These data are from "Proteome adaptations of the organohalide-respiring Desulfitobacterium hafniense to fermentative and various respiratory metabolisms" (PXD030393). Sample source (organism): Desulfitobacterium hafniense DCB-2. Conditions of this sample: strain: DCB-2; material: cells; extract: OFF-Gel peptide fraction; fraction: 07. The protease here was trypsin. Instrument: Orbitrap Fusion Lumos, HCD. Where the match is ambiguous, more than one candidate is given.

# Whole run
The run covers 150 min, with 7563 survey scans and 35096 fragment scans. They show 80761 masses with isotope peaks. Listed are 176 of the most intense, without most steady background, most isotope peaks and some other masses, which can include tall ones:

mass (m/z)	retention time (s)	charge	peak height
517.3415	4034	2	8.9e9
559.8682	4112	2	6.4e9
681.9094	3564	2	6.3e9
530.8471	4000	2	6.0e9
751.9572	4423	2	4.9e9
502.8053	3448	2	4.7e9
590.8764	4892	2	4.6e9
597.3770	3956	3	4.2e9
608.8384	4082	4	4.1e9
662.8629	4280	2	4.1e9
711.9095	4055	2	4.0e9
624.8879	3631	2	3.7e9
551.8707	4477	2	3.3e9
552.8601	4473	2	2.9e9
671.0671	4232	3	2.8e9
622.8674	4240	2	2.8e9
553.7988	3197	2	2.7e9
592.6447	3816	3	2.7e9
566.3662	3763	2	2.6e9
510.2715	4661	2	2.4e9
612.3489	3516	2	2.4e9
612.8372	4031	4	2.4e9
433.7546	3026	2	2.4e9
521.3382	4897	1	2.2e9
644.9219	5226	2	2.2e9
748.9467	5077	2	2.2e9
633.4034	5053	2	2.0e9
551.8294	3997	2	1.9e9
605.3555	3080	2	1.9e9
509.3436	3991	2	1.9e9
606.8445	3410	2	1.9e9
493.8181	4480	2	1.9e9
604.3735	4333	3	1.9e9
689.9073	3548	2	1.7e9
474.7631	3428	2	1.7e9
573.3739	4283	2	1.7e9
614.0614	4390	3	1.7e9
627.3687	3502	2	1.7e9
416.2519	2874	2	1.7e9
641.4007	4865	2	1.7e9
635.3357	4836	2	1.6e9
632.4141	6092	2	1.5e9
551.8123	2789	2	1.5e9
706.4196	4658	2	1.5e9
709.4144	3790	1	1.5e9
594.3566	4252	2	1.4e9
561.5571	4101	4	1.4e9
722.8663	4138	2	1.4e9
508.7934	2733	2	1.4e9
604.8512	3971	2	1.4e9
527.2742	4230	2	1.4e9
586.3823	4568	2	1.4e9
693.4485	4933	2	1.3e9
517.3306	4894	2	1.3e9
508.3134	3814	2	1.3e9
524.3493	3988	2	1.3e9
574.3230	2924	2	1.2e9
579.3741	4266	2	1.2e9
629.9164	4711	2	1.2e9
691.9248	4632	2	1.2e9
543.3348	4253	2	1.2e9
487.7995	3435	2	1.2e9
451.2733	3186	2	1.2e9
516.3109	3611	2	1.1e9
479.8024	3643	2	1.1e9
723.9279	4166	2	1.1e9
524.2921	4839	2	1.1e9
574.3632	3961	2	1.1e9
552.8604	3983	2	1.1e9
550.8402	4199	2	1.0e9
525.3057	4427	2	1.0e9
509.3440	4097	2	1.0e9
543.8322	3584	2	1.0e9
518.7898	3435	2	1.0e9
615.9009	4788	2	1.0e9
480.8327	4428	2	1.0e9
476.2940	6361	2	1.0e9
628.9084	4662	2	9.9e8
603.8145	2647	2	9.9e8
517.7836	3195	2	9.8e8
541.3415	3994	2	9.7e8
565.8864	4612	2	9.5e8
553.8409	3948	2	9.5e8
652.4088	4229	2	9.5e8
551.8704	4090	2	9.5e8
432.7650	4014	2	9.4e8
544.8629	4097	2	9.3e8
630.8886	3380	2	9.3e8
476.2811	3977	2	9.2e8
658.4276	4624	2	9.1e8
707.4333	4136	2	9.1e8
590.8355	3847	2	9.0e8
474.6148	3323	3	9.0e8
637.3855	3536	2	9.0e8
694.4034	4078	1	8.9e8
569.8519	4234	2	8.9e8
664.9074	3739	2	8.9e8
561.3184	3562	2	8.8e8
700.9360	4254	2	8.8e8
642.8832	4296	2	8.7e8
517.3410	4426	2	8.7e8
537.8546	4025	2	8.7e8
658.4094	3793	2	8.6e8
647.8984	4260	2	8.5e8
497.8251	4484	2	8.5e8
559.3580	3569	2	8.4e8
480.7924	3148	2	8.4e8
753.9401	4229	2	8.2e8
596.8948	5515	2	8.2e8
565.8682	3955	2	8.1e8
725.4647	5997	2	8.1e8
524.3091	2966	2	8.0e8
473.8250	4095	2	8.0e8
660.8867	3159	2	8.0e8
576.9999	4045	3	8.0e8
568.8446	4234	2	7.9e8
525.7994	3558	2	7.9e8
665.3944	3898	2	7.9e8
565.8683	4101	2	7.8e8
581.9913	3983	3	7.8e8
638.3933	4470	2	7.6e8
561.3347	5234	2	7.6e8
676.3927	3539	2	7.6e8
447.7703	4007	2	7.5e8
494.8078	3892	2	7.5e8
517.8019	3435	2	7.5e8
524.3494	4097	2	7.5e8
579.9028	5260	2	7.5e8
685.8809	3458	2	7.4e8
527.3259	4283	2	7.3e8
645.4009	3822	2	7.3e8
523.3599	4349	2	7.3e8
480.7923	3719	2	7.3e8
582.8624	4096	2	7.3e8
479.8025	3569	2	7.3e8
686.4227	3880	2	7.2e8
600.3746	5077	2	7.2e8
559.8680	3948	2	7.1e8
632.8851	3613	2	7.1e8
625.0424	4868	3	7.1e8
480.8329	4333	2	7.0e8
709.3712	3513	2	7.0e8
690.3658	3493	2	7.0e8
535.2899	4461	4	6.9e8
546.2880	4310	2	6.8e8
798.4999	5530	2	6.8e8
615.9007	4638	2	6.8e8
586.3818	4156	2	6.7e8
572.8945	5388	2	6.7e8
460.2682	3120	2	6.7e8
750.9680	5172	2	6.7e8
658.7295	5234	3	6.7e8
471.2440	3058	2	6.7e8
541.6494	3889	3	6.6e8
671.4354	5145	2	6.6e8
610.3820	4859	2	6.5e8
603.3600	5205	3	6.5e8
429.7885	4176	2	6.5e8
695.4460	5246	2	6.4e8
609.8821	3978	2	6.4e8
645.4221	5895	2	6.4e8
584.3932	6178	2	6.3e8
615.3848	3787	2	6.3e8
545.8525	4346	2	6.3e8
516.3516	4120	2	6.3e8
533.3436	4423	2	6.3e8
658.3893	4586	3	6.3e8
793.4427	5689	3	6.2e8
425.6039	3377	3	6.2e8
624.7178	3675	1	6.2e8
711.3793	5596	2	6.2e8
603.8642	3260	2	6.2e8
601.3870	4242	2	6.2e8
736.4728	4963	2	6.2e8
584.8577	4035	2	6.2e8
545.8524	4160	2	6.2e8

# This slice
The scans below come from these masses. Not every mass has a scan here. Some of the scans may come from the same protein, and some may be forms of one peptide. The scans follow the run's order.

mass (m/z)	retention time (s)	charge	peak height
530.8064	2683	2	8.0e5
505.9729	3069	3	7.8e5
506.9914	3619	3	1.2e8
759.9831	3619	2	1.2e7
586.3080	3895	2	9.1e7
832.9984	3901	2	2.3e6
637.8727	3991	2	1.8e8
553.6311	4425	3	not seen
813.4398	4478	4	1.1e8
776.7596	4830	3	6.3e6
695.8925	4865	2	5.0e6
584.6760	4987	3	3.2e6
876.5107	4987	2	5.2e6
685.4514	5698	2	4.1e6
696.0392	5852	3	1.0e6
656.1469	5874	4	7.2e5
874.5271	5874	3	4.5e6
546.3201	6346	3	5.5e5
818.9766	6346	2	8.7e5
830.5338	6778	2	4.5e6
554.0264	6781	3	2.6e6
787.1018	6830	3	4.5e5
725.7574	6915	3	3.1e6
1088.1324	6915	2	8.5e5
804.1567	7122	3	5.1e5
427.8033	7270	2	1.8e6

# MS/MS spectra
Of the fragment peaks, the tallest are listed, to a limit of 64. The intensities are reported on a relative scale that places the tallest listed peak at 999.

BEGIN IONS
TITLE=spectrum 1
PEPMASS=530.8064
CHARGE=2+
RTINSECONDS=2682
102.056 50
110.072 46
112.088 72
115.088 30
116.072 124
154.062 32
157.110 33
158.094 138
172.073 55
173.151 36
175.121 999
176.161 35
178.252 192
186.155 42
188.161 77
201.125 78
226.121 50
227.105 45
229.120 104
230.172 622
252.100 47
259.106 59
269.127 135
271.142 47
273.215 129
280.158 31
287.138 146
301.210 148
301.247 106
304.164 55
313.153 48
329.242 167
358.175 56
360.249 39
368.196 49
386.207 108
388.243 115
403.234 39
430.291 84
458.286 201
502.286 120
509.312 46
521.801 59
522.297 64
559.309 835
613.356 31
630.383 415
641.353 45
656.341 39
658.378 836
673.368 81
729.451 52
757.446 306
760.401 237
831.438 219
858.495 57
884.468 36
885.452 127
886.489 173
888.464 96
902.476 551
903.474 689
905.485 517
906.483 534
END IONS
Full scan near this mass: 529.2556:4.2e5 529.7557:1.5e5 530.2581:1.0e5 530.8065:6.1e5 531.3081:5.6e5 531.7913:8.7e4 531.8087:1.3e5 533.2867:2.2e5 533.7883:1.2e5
Fragment matches: 175.121 is y1; 304.164 is y2; 403.234 is y3; 673.368 is y6; 760.401 is y7; 301.210 is b1; 388.243 is b2; 502.286 is b3; 559.309 is b4; 658.378 is b5; 757.446 is b6; 886.489 is b7; 157.110 is y1-H2O; 158.094 is y1-NH3; 287.138 is y2-NH3; 386.207 is y3-NH3; 656.341 is y6-NH3; 641.353 is b5-NH3; 273.215 is a1; 360.249 is a2; 630.383 is a5; 729.451 is a6; 858.495 is a7; 521.801 is precursor-H2O++; 522.297 is precursor-NH3++; 172.073 is int. NG; 201.125 is int. VE-CO; 229.120 is int. VE; 259.106 is int. SNG; 271.142 is int. NGV; 358.175 is int. SNGV; 102.056 is Imm-E; 112.088 is Imm-R-NH3; 230.172 is cleaved tag
Assignment: [TMT6plex]-ASNGVVER, firm
From: Methyltransferase type 12 (Dhaf_1569, B8FP94)

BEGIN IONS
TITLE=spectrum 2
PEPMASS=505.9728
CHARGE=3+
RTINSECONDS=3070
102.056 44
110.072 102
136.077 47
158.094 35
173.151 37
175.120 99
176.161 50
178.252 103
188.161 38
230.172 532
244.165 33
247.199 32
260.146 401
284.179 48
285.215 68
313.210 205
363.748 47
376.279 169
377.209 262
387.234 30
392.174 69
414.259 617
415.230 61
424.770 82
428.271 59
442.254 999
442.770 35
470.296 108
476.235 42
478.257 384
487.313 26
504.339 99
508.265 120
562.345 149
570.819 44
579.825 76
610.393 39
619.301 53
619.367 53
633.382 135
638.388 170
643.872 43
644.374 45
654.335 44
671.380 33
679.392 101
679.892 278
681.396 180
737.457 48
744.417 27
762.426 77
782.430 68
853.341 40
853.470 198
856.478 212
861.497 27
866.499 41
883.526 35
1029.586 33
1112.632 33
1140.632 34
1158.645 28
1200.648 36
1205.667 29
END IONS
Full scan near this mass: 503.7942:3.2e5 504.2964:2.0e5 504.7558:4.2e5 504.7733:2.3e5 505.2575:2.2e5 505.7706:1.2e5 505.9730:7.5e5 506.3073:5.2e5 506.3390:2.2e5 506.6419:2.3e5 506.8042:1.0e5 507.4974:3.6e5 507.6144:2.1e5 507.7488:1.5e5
Fragment matches: 376.279 is y1; 562.345 is y3; 633.382 is y4; 762.426 is y5; 861.497 is y6; 1029.586 is y8; 244.165 is b2++; 883.526 is b6; 1140.632 is b9; 570.819 is b9++; 487.313 is y2-H2O; 744.417 is y5-H2O; 470.296 is b2-NH3; 284.179 is b3-NH3++; 638.388 is b4-NH3; 737.457 is b5-NH3; 866.499 is b6-NH3; 1112.632 is a9; 102.056 is Imm-E; 230.172 is cleaved tag
Assignment: [TMT6plex]-TRPAVEAGEK[TMT6plex], firm
From: PhoH-like protein (Dhaf_4280, B8FUL5)

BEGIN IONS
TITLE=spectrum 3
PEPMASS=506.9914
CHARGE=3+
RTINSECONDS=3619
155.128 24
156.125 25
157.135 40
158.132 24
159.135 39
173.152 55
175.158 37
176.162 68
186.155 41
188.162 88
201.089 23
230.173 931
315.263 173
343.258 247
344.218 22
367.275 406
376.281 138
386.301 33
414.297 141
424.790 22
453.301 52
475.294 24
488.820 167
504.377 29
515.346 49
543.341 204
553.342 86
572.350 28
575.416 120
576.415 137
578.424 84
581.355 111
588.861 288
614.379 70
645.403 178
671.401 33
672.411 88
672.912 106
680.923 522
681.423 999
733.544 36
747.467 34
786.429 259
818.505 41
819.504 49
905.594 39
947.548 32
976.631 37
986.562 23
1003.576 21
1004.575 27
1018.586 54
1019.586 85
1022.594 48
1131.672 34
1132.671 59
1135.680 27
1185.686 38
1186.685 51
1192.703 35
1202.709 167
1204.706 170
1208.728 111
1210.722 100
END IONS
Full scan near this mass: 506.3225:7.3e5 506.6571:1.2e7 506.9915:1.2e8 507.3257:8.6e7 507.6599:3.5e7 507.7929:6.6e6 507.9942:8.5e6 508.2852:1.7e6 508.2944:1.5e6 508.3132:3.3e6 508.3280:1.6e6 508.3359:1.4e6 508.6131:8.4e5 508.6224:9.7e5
Fragment matches: 376.281 is y1; 733.544 is y2; 367.275 is y2++; 424.790 is y3++; 905.594 is y4; 453.301 is y4++; 976.631 is y5; 488.820 is y5++; 553.342 is y6++; 588.861 is y7++; 343.258 is b1; 414.297 is b2; 543.341 is b3; 614.379 is b4; 671.401 is b5; 786.429 is b6; 572.350 is b7++; 315.263 is a1; 386.301 is a2; 515.346 is a3; 230.173 is cleaved tag
Assignment: [TMT6plex]-LAEAGDK[TMT6plex]K[TMT6plex], firm
From: Chaperone protein HtpG (htpG, Q24VT7)

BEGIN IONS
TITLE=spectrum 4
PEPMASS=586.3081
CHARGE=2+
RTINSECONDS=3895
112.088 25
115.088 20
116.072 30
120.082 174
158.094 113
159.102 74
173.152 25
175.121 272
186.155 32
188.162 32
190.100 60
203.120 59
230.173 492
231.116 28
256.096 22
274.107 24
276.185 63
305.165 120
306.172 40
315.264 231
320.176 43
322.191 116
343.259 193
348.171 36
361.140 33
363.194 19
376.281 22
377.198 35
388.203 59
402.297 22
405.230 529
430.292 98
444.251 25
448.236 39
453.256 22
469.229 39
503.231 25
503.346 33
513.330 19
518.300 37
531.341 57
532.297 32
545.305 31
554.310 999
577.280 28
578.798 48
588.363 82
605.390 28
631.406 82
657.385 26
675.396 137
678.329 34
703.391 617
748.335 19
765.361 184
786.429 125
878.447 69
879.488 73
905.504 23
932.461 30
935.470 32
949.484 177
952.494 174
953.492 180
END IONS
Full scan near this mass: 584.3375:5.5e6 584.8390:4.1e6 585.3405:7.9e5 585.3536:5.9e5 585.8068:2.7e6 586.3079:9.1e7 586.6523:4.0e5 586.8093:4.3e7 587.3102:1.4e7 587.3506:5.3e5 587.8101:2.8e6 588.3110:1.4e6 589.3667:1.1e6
Fragment matches: 175.121 is y1; 322.191 is y2; 469.229 is y3; 343.259 is b1; 430.292 is b2; 531.341 is b3; 588.363 is b4; 703.391 is b5; 158.094 is y1-NH3; 305.165 is y2-NH3; 405.230 is y3-CH4SO; 577.280 is y5-CH4SO; 678.329 is y6-CH4SO; 765.361 is y7-CH4SO; 513.330 is b3-H2O; 786.429 is b6-CH4SO; 315.264 is a1; 402.297 is a2; 503.346 is a3; 675.396 is a5; 554.310 is precursor-CH4SO++; 256.096 is int. TGD-H2O; 274.107 is int. TGD; 361.140 is int. STGD; 112.088 is Imm-R-NH3; 120.082 is Imm-F; 230.173 is cleaved tag
Assignment: [TMT6plex]-ISTGDM[Oxidation]FR, firm
From: Adenylate kinase (adk, B8G1Y7)

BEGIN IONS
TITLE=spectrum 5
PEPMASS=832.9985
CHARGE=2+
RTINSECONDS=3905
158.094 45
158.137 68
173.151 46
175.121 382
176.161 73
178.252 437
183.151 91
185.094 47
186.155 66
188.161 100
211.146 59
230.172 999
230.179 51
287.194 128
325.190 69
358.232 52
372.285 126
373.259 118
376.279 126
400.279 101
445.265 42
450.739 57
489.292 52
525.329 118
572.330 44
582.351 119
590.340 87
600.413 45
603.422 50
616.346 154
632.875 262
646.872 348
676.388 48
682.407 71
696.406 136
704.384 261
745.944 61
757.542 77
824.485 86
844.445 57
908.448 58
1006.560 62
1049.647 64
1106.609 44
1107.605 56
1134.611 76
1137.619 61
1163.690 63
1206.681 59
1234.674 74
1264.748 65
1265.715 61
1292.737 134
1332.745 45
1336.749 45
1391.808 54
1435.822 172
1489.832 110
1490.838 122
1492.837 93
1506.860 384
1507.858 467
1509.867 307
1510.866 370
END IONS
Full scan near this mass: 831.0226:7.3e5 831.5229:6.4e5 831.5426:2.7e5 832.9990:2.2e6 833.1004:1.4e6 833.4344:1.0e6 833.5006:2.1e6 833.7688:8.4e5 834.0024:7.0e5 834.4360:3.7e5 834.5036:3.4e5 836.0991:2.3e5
Fragment matches: 175.121 is y1; 373.259 is y3; 616.346 is y5; 908.448 is y7; 1265.715 is y8; 287.194 is b1; 400.279 is b2; 757.542 is b3; 1049.647 is b5; 525.329 is b5++; 1163.690 is b6; 582.351 is b6++; 1292.737 is b7; 646.872 is b7++; 1391.808 is b8; 696.406 is b8++; 745.944 is b9++; 158.094 is y1-NH3; 372.285 is a2; 1264.748 is a7; 824.485 is precursor-NH3++; 230.172 is cleaved tag
Assignment: [TMT6plex]-GIK[TMT6plex]YENEVVR, firm
From: Large ribosomal subunit protein uL6 (rplF, B8G1Y1)

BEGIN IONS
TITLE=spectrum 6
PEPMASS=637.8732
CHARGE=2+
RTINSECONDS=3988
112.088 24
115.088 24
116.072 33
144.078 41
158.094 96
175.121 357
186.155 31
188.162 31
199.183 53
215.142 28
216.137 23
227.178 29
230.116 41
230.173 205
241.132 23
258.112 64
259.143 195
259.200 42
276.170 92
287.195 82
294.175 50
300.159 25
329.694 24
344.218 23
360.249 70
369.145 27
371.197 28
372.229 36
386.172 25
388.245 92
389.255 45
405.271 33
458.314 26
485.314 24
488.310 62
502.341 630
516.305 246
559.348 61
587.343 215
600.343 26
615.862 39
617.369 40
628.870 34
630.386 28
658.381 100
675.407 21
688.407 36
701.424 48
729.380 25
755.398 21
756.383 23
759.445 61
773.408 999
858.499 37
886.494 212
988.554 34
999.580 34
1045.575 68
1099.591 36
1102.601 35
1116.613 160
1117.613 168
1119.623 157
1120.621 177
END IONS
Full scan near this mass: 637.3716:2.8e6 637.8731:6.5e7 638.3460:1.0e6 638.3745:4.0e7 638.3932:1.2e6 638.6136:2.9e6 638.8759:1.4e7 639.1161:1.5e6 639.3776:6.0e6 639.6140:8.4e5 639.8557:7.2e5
Fragment matches: 175.121 is y1; 276.170 is y2; 389.255 is y3; 502.341 is y4; 617.369 is y5; 688.407 is y6; 759.445 is y7; 988.554 is y9; 287.195 is b1; 388.245 is b2; 516.305 is b3; 587.343 is b4; 658.381 is b5; 773.408 is b6; 886.494 is b7; 999.580 is b8; 158.094 is y1-NH3; 259.143 is y2-NH3; 372.229 is y3-NH3; 485.314 is y4-NH3; 600.343 is y5-NH3; 755.398 is b6-H2O; 756.383 is b6-NH3; 259.200 is a1; 360.249 is a2; 488.310 is a3; 559.348 is a4; 630.386 is a5; 858.499 is a7; 628.870 is precursor-H2O++; 199.183 is int. LI-CO; 215.142 is int. IT; 227.178 is int. LI; 230.116 is int. TQ; 258.112 is int. AAD; 300.159 is int. ADL; 371.197 is int. AADL; 386.172 is int. QAAD; 112.088 is Imm-R-NH3; 230.173 is cleaved tag
Assignment: [TMT6plex]-GTQAADLITR, firm
From: Adenylate kinase (adk, B8G1Y7)

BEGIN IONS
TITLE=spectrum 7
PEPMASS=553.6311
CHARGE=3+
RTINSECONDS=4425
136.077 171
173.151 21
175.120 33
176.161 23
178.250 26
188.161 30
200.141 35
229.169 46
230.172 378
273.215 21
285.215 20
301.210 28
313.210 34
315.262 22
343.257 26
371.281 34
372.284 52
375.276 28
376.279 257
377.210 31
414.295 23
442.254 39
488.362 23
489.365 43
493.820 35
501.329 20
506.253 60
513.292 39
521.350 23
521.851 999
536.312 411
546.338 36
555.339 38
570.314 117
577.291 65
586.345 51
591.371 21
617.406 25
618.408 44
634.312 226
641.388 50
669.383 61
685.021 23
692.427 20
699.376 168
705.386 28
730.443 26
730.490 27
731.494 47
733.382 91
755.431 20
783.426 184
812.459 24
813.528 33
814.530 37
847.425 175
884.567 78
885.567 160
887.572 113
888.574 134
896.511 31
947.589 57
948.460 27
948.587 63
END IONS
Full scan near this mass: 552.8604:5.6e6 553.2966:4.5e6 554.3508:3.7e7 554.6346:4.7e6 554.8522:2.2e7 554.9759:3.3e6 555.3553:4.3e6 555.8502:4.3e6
Fragment matches: 376.279 is y1; 536.312 is y2; 699.376 is y3; 812.459 is y4; 513.292 is y6++; 377.210 is b1; 506.253 is b2; 577.291 is b3; 634.312 is b4; 733.382 is b5; 847.425 is b6; 442.254 is b2-CH4SO; 570.314 is b4-CH4SO; 669.383 is b5-CH4SO; 783.426 is b6-CH4SO; 896.511 is b7-CH4SO; 705.386 is a5; 136.077 is Imm-Y; 230.172 is cleaved tag
Assignment: [TMT6plex]-M[Oxidation]EAGVNLYC[Carbamidomethyl]K[TMT6plex], firm
From: Chaperone protein HtpG (htpG, Q24VT7)

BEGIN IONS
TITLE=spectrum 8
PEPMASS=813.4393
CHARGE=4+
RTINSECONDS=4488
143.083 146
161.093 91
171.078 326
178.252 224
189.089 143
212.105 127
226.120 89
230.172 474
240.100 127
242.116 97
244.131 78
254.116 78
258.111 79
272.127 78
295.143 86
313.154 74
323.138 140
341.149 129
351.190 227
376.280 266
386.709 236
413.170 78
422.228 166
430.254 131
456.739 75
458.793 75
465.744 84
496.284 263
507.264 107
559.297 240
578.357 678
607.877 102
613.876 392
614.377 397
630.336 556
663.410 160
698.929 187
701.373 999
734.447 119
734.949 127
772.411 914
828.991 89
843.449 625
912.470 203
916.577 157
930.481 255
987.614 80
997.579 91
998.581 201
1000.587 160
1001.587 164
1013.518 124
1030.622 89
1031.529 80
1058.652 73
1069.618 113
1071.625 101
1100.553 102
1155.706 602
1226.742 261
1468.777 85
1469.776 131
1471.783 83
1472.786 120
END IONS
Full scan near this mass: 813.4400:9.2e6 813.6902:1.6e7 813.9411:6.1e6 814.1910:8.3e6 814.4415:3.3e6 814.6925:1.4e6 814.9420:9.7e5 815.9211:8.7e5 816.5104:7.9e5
Fragment matches: -
Assignment: none found

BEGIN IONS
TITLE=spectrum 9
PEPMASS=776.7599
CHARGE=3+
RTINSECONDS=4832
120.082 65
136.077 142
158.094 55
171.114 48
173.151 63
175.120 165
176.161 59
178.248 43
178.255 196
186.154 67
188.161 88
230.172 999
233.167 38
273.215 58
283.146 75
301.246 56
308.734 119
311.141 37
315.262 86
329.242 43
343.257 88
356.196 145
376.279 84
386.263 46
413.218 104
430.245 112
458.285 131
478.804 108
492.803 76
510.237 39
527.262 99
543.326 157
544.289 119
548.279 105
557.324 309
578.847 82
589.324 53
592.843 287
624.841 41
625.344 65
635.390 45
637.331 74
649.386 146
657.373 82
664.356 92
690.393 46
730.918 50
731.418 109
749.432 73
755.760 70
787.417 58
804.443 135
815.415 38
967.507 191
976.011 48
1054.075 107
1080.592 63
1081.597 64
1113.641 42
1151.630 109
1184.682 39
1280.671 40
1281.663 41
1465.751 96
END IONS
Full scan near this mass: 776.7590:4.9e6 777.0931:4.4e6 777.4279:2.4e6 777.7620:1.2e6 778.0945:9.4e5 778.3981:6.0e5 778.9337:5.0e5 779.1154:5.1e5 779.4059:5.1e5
Fragment matches: 175.120 is y1; 430.245 is y4; 544.289 is y5; 657.373 is y6; 804.443 is y7; 967.507 is y8; 1080.592 is y9; 1151.630 is y10; 1280.671 is y11; 1465.751 is y13; 589.324 is b6++; 624.841 is b7++; 158.094 is y1-NH3; 356.196 is y3-NH3; 413.218 is y4-NH3; 527.262 is y5-NH3; 787.417 is y7-NH3; 1113.641 is b6-CH4SO; 1184.682 is b7-CH4SO; 120.082 is Imm-F; 136.077 is Imm-Y; 230.172 is cleaved tag; 1081.597 is y9 isotope
Assignment: [TMT6plex]-M[Oxidation]K[TMT6plex]EGQEAIYFINGPTR, firm
From: Chaperone protein HtpG (htpG, Q24VT7)

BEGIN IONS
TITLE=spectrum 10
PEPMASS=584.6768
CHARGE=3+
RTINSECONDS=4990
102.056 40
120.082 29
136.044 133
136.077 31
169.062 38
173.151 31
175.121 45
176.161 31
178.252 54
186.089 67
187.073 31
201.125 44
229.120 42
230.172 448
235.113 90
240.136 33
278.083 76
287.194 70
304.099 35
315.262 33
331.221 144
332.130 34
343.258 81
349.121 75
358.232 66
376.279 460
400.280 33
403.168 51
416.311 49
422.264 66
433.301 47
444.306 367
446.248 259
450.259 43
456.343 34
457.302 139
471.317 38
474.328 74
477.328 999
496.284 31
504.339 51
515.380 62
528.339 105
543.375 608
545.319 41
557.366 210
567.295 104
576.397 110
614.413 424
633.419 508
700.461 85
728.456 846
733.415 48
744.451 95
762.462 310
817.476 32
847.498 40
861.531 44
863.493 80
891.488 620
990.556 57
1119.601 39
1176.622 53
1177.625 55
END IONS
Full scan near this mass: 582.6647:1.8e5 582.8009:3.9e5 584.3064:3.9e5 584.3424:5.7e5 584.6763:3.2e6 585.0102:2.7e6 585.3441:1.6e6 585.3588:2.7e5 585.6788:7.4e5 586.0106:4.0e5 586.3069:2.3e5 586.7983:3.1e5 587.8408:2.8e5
Fragment matches: 376.279 is y1; 477.328 is y2; 576.397 is y3; 633.419 is y4; 762.462 is y5; 861.531 is y6; 331.221 is b1; 444.306 is b2; 543.375 is b3; 614.413 is b4; 728.456 is b5; 891.488 is b6; 990.556 is b7; 1119.601 is b8; 1176.622 is b9; 744.451 is y5-H2O; 422.264 is y6-H2O++; 416.311 is a2; 515.380 is a3; 700.461 is a5; 863.493 is a6; 169.062 is int. EG-H2O; 186.089 is int. AN; 187.073 is int. EG; 201.125 is int. VT; 229.120 is int. VE; 278.083 is int. NM[Dioxidation]; 349.121 is int. ANM[Dioxidation]; 102.056 is Imm-E; 230.172 is cleaved tag; 1177.625 is b9 isotope
Assignment: [TMT6plex]-TLVANM[Dioxidation]VEGVTK[TMT6plex], good
From: Large ribosomal subunit protein uL6 (rplF, B8G1Y1)

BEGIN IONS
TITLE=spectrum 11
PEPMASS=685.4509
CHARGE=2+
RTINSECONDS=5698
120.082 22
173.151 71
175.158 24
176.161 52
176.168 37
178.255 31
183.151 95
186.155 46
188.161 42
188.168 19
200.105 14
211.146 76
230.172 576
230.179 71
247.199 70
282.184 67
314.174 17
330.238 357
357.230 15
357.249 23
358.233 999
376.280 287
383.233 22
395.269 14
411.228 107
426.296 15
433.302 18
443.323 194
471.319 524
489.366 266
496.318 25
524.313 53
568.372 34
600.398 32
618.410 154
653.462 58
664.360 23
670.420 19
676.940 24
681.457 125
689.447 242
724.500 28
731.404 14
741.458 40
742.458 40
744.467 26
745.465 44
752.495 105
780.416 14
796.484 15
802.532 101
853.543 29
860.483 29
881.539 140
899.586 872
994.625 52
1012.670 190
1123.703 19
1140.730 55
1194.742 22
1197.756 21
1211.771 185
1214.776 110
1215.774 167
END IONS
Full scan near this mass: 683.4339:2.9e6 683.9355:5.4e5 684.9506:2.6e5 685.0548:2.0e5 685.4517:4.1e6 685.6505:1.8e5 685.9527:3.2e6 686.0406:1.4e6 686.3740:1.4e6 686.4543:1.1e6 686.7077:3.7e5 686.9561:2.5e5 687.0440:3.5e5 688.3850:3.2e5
Fragment matches: 376.280 is y1; 489.366 is y2; 618.410 is y3; 689.447 is y4; 802.532 is y5; 899.586 is y6; 1012.670 is y7; 358.233 is b1; 471.319 is b2; 568.372 is b3; 681.457 is b4; 752.495 is b5; 881.539 is b6; 994.625 is b7; 600.398 is y3-H2O; 330.238 is a1; 443.323 is a2; 653.462 is a4; 724.500 is a5; 853.543 is a6; 676.940 is precursor-NH3++; 183.151 is int. LP-CO; 211.146 is int. LP; 282.184 is int. PLA; 314.174 is int. LAE; 395.269 is int. LPLA; 411.228 is int. PLAE; 524.313 is int. PLAEL; 230.172 is cleaved tag
Assignment: [TMT6plex]-QLPLAELK[TMT6plex], firm
From: indole-3-glycerol-phosphate synthase (Dhaf_4370, B8FVH3)

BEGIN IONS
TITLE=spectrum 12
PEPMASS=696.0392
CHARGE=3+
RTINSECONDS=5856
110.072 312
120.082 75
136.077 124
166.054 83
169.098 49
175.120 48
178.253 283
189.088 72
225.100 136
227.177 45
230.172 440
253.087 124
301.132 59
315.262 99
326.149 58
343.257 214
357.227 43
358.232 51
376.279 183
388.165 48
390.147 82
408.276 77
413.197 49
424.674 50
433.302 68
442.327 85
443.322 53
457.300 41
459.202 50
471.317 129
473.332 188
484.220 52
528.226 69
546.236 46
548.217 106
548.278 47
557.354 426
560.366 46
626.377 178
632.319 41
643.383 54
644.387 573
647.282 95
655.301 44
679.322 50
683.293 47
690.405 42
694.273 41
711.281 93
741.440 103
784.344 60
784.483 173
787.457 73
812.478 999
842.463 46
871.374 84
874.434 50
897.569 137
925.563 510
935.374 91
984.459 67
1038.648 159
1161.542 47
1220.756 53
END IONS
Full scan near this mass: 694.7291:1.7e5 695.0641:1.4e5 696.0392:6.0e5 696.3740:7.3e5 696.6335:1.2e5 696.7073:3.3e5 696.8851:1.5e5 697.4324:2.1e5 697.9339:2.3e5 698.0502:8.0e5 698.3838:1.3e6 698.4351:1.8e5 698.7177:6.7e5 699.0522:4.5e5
Fragment matches: 166.054 is y1; 253.087 is y2; 390.147 is y3; 548.217 is y5; 711.281 is y6; 424.674 is y7++; 935.374 is y8; 1161.542 is y10; 343.257 is b1; 442.327 is b2; 557.354 is b3; 644.387 is b4; 741.440 is b5; 812.478 is b6; 925.563 is b7; 1038.648 is b8; 189.088 is y2-CH4SO; 326.149 is y3-CH4SO; 484.220 is y5-CH4SO; 647.282 is y6-CH4SO; 784.344 is y7-CH4SO; 871.374 is y8-CH4SO; 984.459 is y9-CH4SO; 626.377 is b4-H2O; 1220.756 is b10-H2O; 315.262 is a1; 784.483 is a6; 897.569 is a7; 169.098 is int. PA; 225.100 is int. SH; 227.177 is int. II; 301.132 is int. HY; 388.165 is int. SHY; 459.202 is int. HYGT; 110.072 is Imm-H; 136.077 is Imm-Y; 230.172 is cleaved tag
Assignment: [TMT6plex]-LVDSPAIILSHYGTHSM[Oxidation], firm
From: Chaperone protein HtpG (htpG, Q24VT7)

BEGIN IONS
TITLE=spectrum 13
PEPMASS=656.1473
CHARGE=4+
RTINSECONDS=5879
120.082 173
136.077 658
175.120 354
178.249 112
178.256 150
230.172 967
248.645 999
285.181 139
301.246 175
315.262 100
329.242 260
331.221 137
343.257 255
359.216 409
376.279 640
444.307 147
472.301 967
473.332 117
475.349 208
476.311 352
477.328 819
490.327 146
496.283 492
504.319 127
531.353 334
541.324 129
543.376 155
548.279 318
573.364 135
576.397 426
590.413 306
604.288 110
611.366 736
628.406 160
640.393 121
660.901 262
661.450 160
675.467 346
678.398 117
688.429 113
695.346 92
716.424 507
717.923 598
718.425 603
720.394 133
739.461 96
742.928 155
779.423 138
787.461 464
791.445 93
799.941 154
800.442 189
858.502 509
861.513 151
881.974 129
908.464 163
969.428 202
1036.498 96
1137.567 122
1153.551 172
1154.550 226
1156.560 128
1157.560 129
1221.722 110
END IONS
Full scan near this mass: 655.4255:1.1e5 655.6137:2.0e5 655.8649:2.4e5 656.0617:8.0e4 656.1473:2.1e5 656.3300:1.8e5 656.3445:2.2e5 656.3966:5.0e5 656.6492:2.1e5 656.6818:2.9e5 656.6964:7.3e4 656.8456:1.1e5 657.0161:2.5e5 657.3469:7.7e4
Fragment matches: 376.279 is y1; 475.349 is y2; 576.397 is y3; 675.467 is y4; 504.319 is b8++; 1221.722 is b10; 611.366 is b10++; 660.901 is b11++; 717.923 is b12++; 858.502 is b15-H2O++; 230.172 is cleaved tag; 718.425 is b12++ isotope
Assignment: [TMT6plex]-RPISIPGGVDVNIEGNVVTVK[TMT6plex], good
From: Large ribosomal subunit protein uL6 (rplF, B8G1Y1)

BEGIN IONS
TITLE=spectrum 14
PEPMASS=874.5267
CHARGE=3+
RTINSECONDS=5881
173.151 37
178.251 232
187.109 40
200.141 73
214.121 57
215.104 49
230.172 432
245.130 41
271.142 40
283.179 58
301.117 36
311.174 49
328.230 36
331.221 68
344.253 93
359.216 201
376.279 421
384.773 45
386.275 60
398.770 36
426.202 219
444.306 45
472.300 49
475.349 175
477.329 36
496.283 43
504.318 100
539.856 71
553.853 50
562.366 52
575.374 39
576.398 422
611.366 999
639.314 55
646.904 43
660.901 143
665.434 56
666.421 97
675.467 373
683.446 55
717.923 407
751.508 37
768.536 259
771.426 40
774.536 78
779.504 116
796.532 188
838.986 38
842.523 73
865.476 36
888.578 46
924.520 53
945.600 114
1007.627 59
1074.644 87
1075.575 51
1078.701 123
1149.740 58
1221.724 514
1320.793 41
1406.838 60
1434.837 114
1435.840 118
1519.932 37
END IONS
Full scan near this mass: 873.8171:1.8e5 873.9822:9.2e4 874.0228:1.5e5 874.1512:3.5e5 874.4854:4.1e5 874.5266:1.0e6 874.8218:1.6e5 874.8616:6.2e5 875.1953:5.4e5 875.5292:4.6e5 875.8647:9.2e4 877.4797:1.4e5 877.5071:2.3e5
The same neutral mass as scan 13, at another charge and at about the same time. Shared peaks include scan 13's b10, b10++, b11++, b12++, y1, y2, y3 and y4.
Fragment matches: 376.279 is y1; 475.349 is y2; 576.398 is y3; 675.467 is y4; 774.536 is y5; 888.578 is y6; 945.600 is y7; 1074.644 is y8; 386.275 is b1; 683.446 is b4; 796.532 is b5; 398.770 is b5++; 1007.627 is b8; 504.318 is b8++; 553.853 is b9++; 1221.724 is b10; 611.366 is b10++; 1320.793 is b11; 660.901 is b11++; 1434.837 is b12; 717.923 is b12++; 838.986 is b14++; 924.520 is b16++; 665.434 is b4-H2O; 666.421 is b4-NH3; 779.504 is b5-NH3; 768.536 is a5; 1406.838 is a12; 187.109 is int. VD-CO; 214.121 is int. VN; 215.104 is int. VD; 271.142 is int. GNV; 301.117 is int. EGN; 311.174 is int. PGGV; 426.202 is int. PGGVD; 230.172 is cleaved tag; 1435.840 is b12 isotope
Assignment: [TMT6plex]-RPISIPGGVDVNIEGNVVTVK[TMT6plex], firm
From: Large ribosomal subunit protein uL6 (rplF, B8G1Y1)

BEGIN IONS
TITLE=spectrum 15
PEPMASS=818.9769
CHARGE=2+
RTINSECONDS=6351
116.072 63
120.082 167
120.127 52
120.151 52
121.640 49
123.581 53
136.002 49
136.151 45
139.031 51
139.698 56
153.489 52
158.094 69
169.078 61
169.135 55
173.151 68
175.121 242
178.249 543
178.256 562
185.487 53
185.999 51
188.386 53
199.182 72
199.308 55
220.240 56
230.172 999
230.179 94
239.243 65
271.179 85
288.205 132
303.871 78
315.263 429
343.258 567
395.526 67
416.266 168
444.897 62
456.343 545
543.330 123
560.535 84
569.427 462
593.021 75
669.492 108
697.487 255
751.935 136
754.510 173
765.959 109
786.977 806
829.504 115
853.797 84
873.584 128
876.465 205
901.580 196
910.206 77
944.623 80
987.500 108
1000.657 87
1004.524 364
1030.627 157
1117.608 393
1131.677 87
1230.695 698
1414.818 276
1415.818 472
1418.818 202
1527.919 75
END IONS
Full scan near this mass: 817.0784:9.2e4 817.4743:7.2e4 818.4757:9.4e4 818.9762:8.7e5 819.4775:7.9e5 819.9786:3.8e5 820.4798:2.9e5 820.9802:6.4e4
Fragment matches: 175.121 is y1; 288.205 is y2; 343.258 is b1; 456.343 is b2; 569.427 is b3; 697.487 is b4; 754.510 is b5; 901.580 is b6; 1030.627 is b7; 1131.677 is b8; 158.094 is y1-NH3; 271.179 is y2-NH3; 543.330 is y5-CH4SO; 876.465 is y8-CH4SO; 1004.524 is y9-CH4SO; 1117.608 is y10-CH4SO; 1230.695 is y11-CH4SO; 315.263 is a1; 669.492 is a4; 873.584 is a6; 786.977 is precursor-CH4SO++; 120.082 is Imm-F; 230.172 is cleaved tag
Assignment: [TMT6plex]-ILIQGFETAM[Oxidation]LR, firm
From: 3-isopropylmalate dehydrogenase (leuB, Q24XT2)

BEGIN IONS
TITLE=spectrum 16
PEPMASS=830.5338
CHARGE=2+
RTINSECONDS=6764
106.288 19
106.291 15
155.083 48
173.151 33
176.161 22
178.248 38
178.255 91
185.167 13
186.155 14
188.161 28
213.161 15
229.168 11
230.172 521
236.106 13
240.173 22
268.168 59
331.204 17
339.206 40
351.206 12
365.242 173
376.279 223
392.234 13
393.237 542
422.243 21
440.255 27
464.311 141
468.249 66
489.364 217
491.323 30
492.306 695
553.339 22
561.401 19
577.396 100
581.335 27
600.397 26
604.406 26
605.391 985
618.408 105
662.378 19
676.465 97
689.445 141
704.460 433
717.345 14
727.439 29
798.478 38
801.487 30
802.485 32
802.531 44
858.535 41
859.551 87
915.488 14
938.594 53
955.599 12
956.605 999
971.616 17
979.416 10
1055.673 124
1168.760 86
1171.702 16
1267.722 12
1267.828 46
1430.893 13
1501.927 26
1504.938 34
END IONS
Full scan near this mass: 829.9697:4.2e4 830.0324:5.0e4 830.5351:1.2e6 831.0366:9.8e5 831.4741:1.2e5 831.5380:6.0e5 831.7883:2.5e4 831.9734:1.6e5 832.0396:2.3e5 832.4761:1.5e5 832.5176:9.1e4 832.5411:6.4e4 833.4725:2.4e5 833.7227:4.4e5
Fragment matches: 376.279 is y1; 489.364 is y2; 618.408 is y3; 689.445 is y4; 802.531 is y5; 859.551 is y6; 956.605 is y7; 1055.673 is y8; 1168.760 is y9; 1267.828 is y10; 393.237 is b1; 492.306 is b2; 605.391 is b3; 704.460 is b4; 858.535 is b6; 971.616 is b7; 1171.702 is b9; 600.397 is y3-H2O; 938.594 is y7-H2O; 365.242 is a1; 464.311 is a2; 577.396 is a3; 676.465 is a4; 155.083 is int. PG; 185.167 is int. VL-CO; 213.161 is int. VL; 268.168 is int. PGI; 339.206 is int. PGIA; 468.249 is int. PGIAE; 581.335 is int. PGIAEL; 230.172 is cleaved tag
Assignment: [TMT6plex]-YVLVPGIAELK[TMT6plex], firm
From: REase associating with pPIWI RE domain-containing protein (Dhaf_0645, B8FVS4)

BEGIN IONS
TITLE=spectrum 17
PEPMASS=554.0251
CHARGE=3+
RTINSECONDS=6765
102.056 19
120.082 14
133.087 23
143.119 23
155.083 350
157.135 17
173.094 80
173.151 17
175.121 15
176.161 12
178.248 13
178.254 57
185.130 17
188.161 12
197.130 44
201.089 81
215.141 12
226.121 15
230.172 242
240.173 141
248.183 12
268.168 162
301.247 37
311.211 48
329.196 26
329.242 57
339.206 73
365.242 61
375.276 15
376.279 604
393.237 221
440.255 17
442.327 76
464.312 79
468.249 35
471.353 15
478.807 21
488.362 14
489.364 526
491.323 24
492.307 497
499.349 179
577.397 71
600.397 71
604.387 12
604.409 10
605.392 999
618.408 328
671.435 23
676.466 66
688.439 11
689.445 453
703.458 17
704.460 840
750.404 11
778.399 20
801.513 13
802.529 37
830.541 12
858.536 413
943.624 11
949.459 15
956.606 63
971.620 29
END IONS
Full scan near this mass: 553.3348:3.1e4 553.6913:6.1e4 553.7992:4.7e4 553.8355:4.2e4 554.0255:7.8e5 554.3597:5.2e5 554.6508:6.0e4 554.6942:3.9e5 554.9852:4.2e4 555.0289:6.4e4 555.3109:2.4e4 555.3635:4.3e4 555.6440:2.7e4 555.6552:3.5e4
The same neutral mass as scan 16, in a different charge state and at about the same time. The peaks in common include scan 16's b6, b7, y1, y2, y3, y4, y5 and y7.
Fragment matches: 376.279 is y1; 489.364 is y2; 618.408 is y3; 689.445 is y4; 802.529 is y5; 956.606 is y7; 478.807 is y7++; 393.237 is b1; 492.307 is b2; 605.392 is b3; 704.460 is b4; 801.513 is b5; 858.536 is b6; 971.620 is b7; 471.353 is y2-H2O; 600.397 is y3-H2O; 671.435 is y4-H2O; 365.242 is a1; 464.312 is a2; 577.397 is a3; 676.466 is a4; 830.541 is a6; 943.624 is a7; 155.083 is int. PG; 157.135 is int. IA-CO; 173.094 is int. AE-CO; 185.130 is int. IA; 197.130 is int. VP; 201.089 is int. AE; 268.168 is int. PGI; 339.206 is int. PGIA; 468.249 is int. PGIAE; 102.056 is Imm-E; 230.172 is cleaved tag
Assignment: [TMT6plex]-YVLVPGIAELK[TMT6plex], firm
From: REase associating with pPIWI RE domain-containing protein (Dhaf_0645, B8FVS4)

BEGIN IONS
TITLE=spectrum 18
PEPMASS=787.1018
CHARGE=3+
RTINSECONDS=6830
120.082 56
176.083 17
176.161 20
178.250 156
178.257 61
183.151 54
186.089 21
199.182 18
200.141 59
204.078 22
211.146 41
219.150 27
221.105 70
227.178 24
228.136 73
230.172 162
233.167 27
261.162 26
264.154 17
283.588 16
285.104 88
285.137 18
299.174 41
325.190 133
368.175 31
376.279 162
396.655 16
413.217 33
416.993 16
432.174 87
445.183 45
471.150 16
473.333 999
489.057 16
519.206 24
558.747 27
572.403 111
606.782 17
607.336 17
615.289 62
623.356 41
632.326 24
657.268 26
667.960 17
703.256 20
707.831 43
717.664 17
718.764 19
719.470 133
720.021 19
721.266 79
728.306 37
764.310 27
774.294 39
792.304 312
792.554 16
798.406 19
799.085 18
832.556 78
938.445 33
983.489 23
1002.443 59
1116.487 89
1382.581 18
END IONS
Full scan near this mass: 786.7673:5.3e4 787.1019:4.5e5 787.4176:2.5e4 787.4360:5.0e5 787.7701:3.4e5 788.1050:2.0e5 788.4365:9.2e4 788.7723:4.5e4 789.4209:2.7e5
Fragment matches: 376.279 is y1; 473.333 is y2; 572.403 is y3; 719.470 is y4; 832.556 is y5; 285.104 is b2; 432.174 is b3; 519.206 is b4; 721.266 is b6; 792.304 is b7; 396.655 is b7++; 445.183 is b8++; 1002.443 is b9; 1116.487 is b10; 558.747 is b10++; 615.289 is b11++; 707.831 is b13++; 221.105 is b2-CH4SO; 368.175 is b3-CH4SO; 657.268 is b6-CH4SO; 703.256 is b6-H2O; 728.306 is b7-CH4SO; 774.294 is b7-H2O; 938.445 is b9-CH4SO; 606.782 is b11-NH3++; 764.310 is a7; 183.151 is int. PI-CO; 186.089 is int. NA; 199.182 is int. LL-CO; 200.141 is int. IN-CO; 211.146 is int. PI; 227.178 is int. LL; 228.136 is int. IN; 233.167 is int. LF-CO; 261.162 is int. LF; 285.137 is int. HF; 299.174 is int. LNA; 325.190 is int. PIN; 413.217 is int. NLNA; 623.356 is int. PINLNA; 120.082 is Imm-F; 230.172 is cleaved tag
Assignment: M[Oxidation]HFSSDAPINLNALLFVPK[TMT6plex], good / MH[Oxidation]FSSDAPINLNALLFVPK[TMT6plex], speculative
The fragments leave the site open.
From: Chaperone protein HtpG (htpG, Q24VT7)

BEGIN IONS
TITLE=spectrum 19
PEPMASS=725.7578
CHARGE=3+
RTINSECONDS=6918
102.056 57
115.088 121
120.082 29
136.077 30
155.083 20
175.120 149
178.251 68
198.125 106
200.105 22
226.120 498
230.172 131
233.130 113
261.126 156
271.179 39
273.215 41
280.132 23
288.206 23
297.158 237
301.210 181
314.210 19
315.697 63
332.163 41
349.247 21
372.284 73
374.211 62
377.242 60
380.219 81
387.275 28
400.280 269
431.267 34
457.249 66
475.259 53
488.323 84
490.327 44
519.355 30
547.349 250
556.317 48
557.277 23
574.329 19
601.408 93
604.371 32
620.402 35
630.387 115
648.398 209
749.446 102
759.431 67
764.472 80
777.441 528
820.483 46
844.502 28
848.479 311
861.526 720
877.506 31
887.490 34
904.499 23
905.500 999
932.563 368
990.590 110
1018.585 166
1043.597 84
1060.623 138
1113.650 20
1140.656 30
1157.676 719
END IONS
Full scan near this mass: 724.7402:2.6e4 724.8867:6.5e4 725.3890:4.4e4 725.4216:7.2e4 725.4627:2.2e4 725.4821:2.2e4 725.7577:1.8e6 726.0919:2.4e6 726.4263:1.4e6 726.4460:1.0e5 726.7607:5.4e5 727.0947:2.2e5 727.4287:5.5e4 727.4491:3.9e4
Fragment matches: 175.120 is y1; 288.206 is y2; 387.275 is y3; 488.323 is y4; 601.408 is y5; 764.472 is y6; 861.526 is y7; 431.267 is y7++; 932.563 is y8; 1060.623 is y9; 1157.676 is y10; 301.210 is b1; 400.280 is b2; 547.349 is b3; 648.398 is b4; 777.441 is b5; 848.479 is b6; 905.500 is b7; 1018.585 is b8; 271.179 is y2-NH3; 844.502 is y7-NH3; 1043.597 is y9-NH3; 1140.656 is y10-NH3; 630.387 is b4-H2O; 759.431 is b5-H2O; 887.490 is b7-H2O; 273.215 is a1; 372.284 is a2; 519.355 is a3; 620.402 is a4; 749.446 is a5; 820.483 is a6; 877.506 is a7; 990.590 is a8; 198.125 is int. PQ-CO; 200.105 is int. QA; 226.120 is int. PQ; 233.130 is int. PY-CO; 261.126 is int. PY; 297.158 is int. PQA; 314.210 is int. ITV; 332.163 is int. APY; 374.211 is int. PYI; 475.259 is int. PYIT; 557.277 is int. PQAPY; 574.329 is int. PYITV; 102.056 is Imm-E; 120.082 is Imm-F; 136.077 is Imm-Y; 230.172 is cleaved tag
Assignment: [TMT6plex]-AVFTEAGLPQAPYITVLR, firm
From: D-alanine--D-alanine ligase (ddl, B8FWD5)

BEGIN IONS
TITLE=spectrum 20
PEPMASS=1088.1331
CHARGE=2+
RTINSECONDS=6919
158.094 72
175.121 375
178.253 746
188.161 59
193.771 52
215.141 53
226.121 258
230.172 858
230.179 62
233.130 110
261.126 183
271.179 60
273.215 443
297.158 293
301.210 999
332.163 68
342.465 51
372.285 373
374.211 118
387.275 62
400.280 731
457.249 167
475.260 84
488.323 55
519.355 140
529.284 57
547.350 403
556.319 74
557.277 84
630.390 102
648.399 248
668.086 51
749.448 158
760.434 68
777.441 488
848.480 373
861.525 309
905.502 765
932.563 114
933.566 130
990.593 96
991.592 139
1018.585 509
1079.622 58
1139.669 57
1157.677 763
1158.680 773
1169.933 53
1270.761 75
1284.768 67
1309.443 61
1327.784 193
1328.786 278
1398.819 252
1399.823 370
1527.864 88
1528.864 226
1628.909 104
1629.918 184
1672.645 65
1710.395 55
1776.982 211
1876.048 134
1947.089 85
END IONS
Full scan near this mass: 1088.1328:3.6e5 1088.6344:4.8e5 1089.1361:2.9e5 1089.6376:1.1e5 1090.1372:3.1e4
Same neutral mass as scan 19, at another charge and at about the same time. The peaks in common include that scan's b7, b8, y1, y3, y4, y7, y8 and y10.
Fragment matches: 175.121 is y1; 387.275 is y3; 488.323 is y4; 861.525 is y7; 932.563 is y8; 1157.677 is y10; 1270.761 is y11; 1327.784 is y12; 1398.819 is y13; 1527.864 is y14; 1628.909 is y15; 301.210 is b1; 400.280 is b2; 547.350 is b3; 648.399 is b4; 777.441 is b5; 848.480 is b6; 905.502 is b7; 1018.585 is b8; 158.094 is y1-NH3; 271.179 is y2-NH3; 1139.669 is y10-H2O; 630.390 is b4-H2O; 273.215 is a1; 372.285 is a2; 519.355 is a3; 749.448 is a5; 990.593 is a8; 1079.622 is precursor-NH3++; 215.141 is int. IT; 226.121 is int. PQ; 233.130 is int. PY-CO; 261.126 is int. PY; 297.158 is int. PQA; 332.163 is int. APY; 374.211 is int. PYI; 475.260 is int. PYIT; 557.277 is int. PQAPY; 230.172 is cleaved tag; 933.566 is y8 isotope; 1158.680 is y10 isotope; 1328.786 is y12 isotope; 1399.823 is y13 isotope; 1629.918 is y15 isotope
Assignment: [TMT6plex]-AVFTEAGLPQAPYITVLR, firm
From: D-alanine--D-alanine ligase (ddl, B8FWD5)

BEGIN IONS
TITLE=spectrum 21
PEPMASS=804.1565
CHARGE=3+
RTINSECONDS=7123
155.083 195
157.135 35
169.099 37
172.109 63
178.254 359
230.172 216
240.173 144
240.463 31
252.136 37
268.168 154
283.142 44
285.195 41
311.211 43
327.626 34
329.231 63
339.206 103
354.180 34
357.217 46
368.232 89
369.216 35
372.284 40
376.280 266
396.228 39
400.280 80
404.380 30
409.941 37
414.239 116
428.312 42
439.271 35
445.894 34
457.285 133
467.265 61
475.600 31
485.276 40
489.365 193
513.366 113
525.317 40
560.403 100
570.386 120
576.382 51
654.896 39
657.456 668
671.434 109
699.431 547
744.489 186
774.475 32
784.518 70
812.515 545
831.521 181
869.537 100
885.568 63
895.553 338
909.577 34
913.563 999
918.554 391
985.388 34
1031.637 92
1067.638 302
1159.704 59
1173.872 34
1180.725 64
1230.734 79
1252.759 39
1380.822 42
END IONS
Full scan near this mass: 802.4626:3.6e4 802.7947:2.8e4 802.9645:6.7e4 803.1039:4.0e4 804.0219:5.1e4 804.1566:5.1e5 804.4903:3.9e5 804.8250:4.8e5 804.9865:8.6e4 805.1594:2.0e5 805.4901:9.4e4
Fragment matches: 376.280 is y1; 489.365 is y2; 560.403 is y3; 657.456 is y4; 329.231 is y4++; 744.489 is y5; 831.521 is y6; 918.554 is y7; 1031.637 is y8; 1159.704 is y10; 1230.734 is y11; 400.280 is b2; 513.366 is b3; 570.386 is b4; 699.431 is b5; 812.515 is b6; 913.563 is b7; 1067.638 is b9; 1180.725 is b10; 895.553 is b7-H2O; 372.284 is a2; 671.434 is a5; 784.518 is a6; 885.568 is a7; 155.083 is int. PG; 169.099 is int. PA; 268.168 is int. PGI; 339.206 is int. PGIA; 369.216 is int. ITPG; 396.228 is int. PGIAG; 467.265 is int. PGIAGA; 230.172 is cleaved tag
Assignment: [TMT6plex]-GLLGEITPGIAGAISSSPALK[TMT6plex], firm
From: DUF3842 family protein (Dhaf_3632, B8FQW2)

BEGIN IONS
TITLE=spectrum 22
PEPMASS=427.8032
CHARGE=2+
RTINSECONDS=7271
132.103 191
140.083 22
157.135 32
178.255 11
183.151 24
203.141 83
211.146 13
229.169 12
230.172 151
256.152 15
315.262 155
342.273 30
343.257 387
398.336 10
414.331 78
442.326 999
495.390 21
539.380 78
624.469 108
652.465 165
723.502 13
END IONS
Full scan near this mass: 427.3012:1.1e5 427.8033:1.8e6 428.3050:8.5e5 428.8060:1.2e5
Fragment matches: -
Assignment: no confident match

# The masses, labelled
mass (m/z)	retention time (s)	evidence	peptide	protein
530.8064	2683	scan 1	[TMT6plex]-ASNGVVER	Methyltransferase type 12 (B8FP94)
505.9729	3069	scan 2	[TMT6plex]-TRPAVEAGEK[TMT6plex]	PhoH-like protein (B8FUL5)
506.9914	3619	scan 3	[TMT6plex]-LAEAGDK[TMT6plex]K[TMT6plex]	htpG
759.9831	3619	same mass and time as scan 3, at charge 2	[TMT6plex]-LAEAGDK[TMT6plex]K[TMT6plex]	htpG
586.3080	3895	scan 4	[TMT6plex]-ISTGDM[Oxidation]FR	adk
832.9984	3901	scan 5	[TMT6plex]-GIK[TMT6plex]YENEVVR	rplF
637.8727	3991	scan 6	[TMT6plex]-GTQAADLITR	adk
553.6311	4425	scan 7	[TMT6plex]-M[Oxidation]EAGVNLYC[Carbamidomethyl]K[TMT6plex]	htpG
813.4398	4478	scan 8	unassigned	-
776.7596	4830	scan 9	[TMT6plex]-M[Oxidation]K[TMT6plex]EGQEAIYFINGPTR	htpG
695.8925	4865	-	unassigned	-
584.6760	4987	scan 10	[TMT6plex]-TLVANM[Dioxidation]VEGVTK[TMT6plex]	rplF
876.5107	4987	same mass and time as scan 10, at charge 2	[TMT6plex]-TLVANM[Dioxidation]VEGVTK[TMT6plex]	rplF
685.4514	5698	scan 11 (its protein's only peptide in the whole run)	[TMT6plex]-QLPLAELK[TMT6plex]	indole-3-glycerol-phosphate synthase (B8FVH3) (rests on one peptide)
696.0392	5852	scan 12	[TMT6plex]-LVDSPAIILSHYGTHSM[Oxidation]	htpG
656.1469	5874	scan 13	[TMT6plex]-RPISIPGGVDVNIEGNVVTVK[TMT6plex]	rplF
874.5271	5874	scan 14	[TMT6plex]-RPISIPGGVDVNIEGNVVTVK[TMT6plex]	rplF
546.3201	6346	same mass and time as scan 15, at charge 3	[TMT6plex]-ILIQGFETAM[Oxidation]LR	leuB
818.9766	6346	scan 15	[TMT6plex]-ILIQGFETAM[Oxidation]LR	leuB
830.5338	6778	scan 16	[TMT6plex]-YVLVPGIAELK[TMT6plex]	REase associating with pPIWI RE domain-containing protein (B8FVS4)
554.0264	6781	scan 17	[TMT6plex]-YVLVPGIAELK[TMT6plex]	REase associating with pPIWI RE domain-containing protein (B8FVS4)
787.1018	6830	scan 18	M[Oxidation]HFSSDAPINLNALLFVPK[TMT6plex] (site uncertain)	htpG
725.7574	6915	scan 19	[TMT6plex]-AVFTEAGLPQAPYITVLR	ddl
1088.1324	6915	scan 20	[TMT6plex]-AVFTEAGLPQAPYITVLR	ddl
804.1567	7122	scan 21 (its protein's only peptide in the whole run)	[TMT6plex]-GLLGEITPGIAGAISSSPALK[TMT6plex]	DUF3842 family protein (B8FQW2) (rests on one peptide)
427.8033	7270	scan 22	unassigned	-

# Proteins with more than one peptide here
- Scans 3, 7, 9, 12 and 18: 5 peptides of Chaperone protein HtpG (htpG, Q24VT7). These scans cover residues 109-116, 252-270, 281-290, 410-425 and 519-535 of its 614 residues.
- Scans 4 and 6: 2 peptides of Adenylate kinase (adk, B8G1Y7). These scans cover residues 14-23 and 29-36 of its 217 residues.
- Scans 5, 10, 13 and 14: 3 peptides of Large ribosomal subunit protein uL6 (rplF, B8G1Y1). These scans cover residues 7-27, 70-81 and 161-170 of its 184 residues.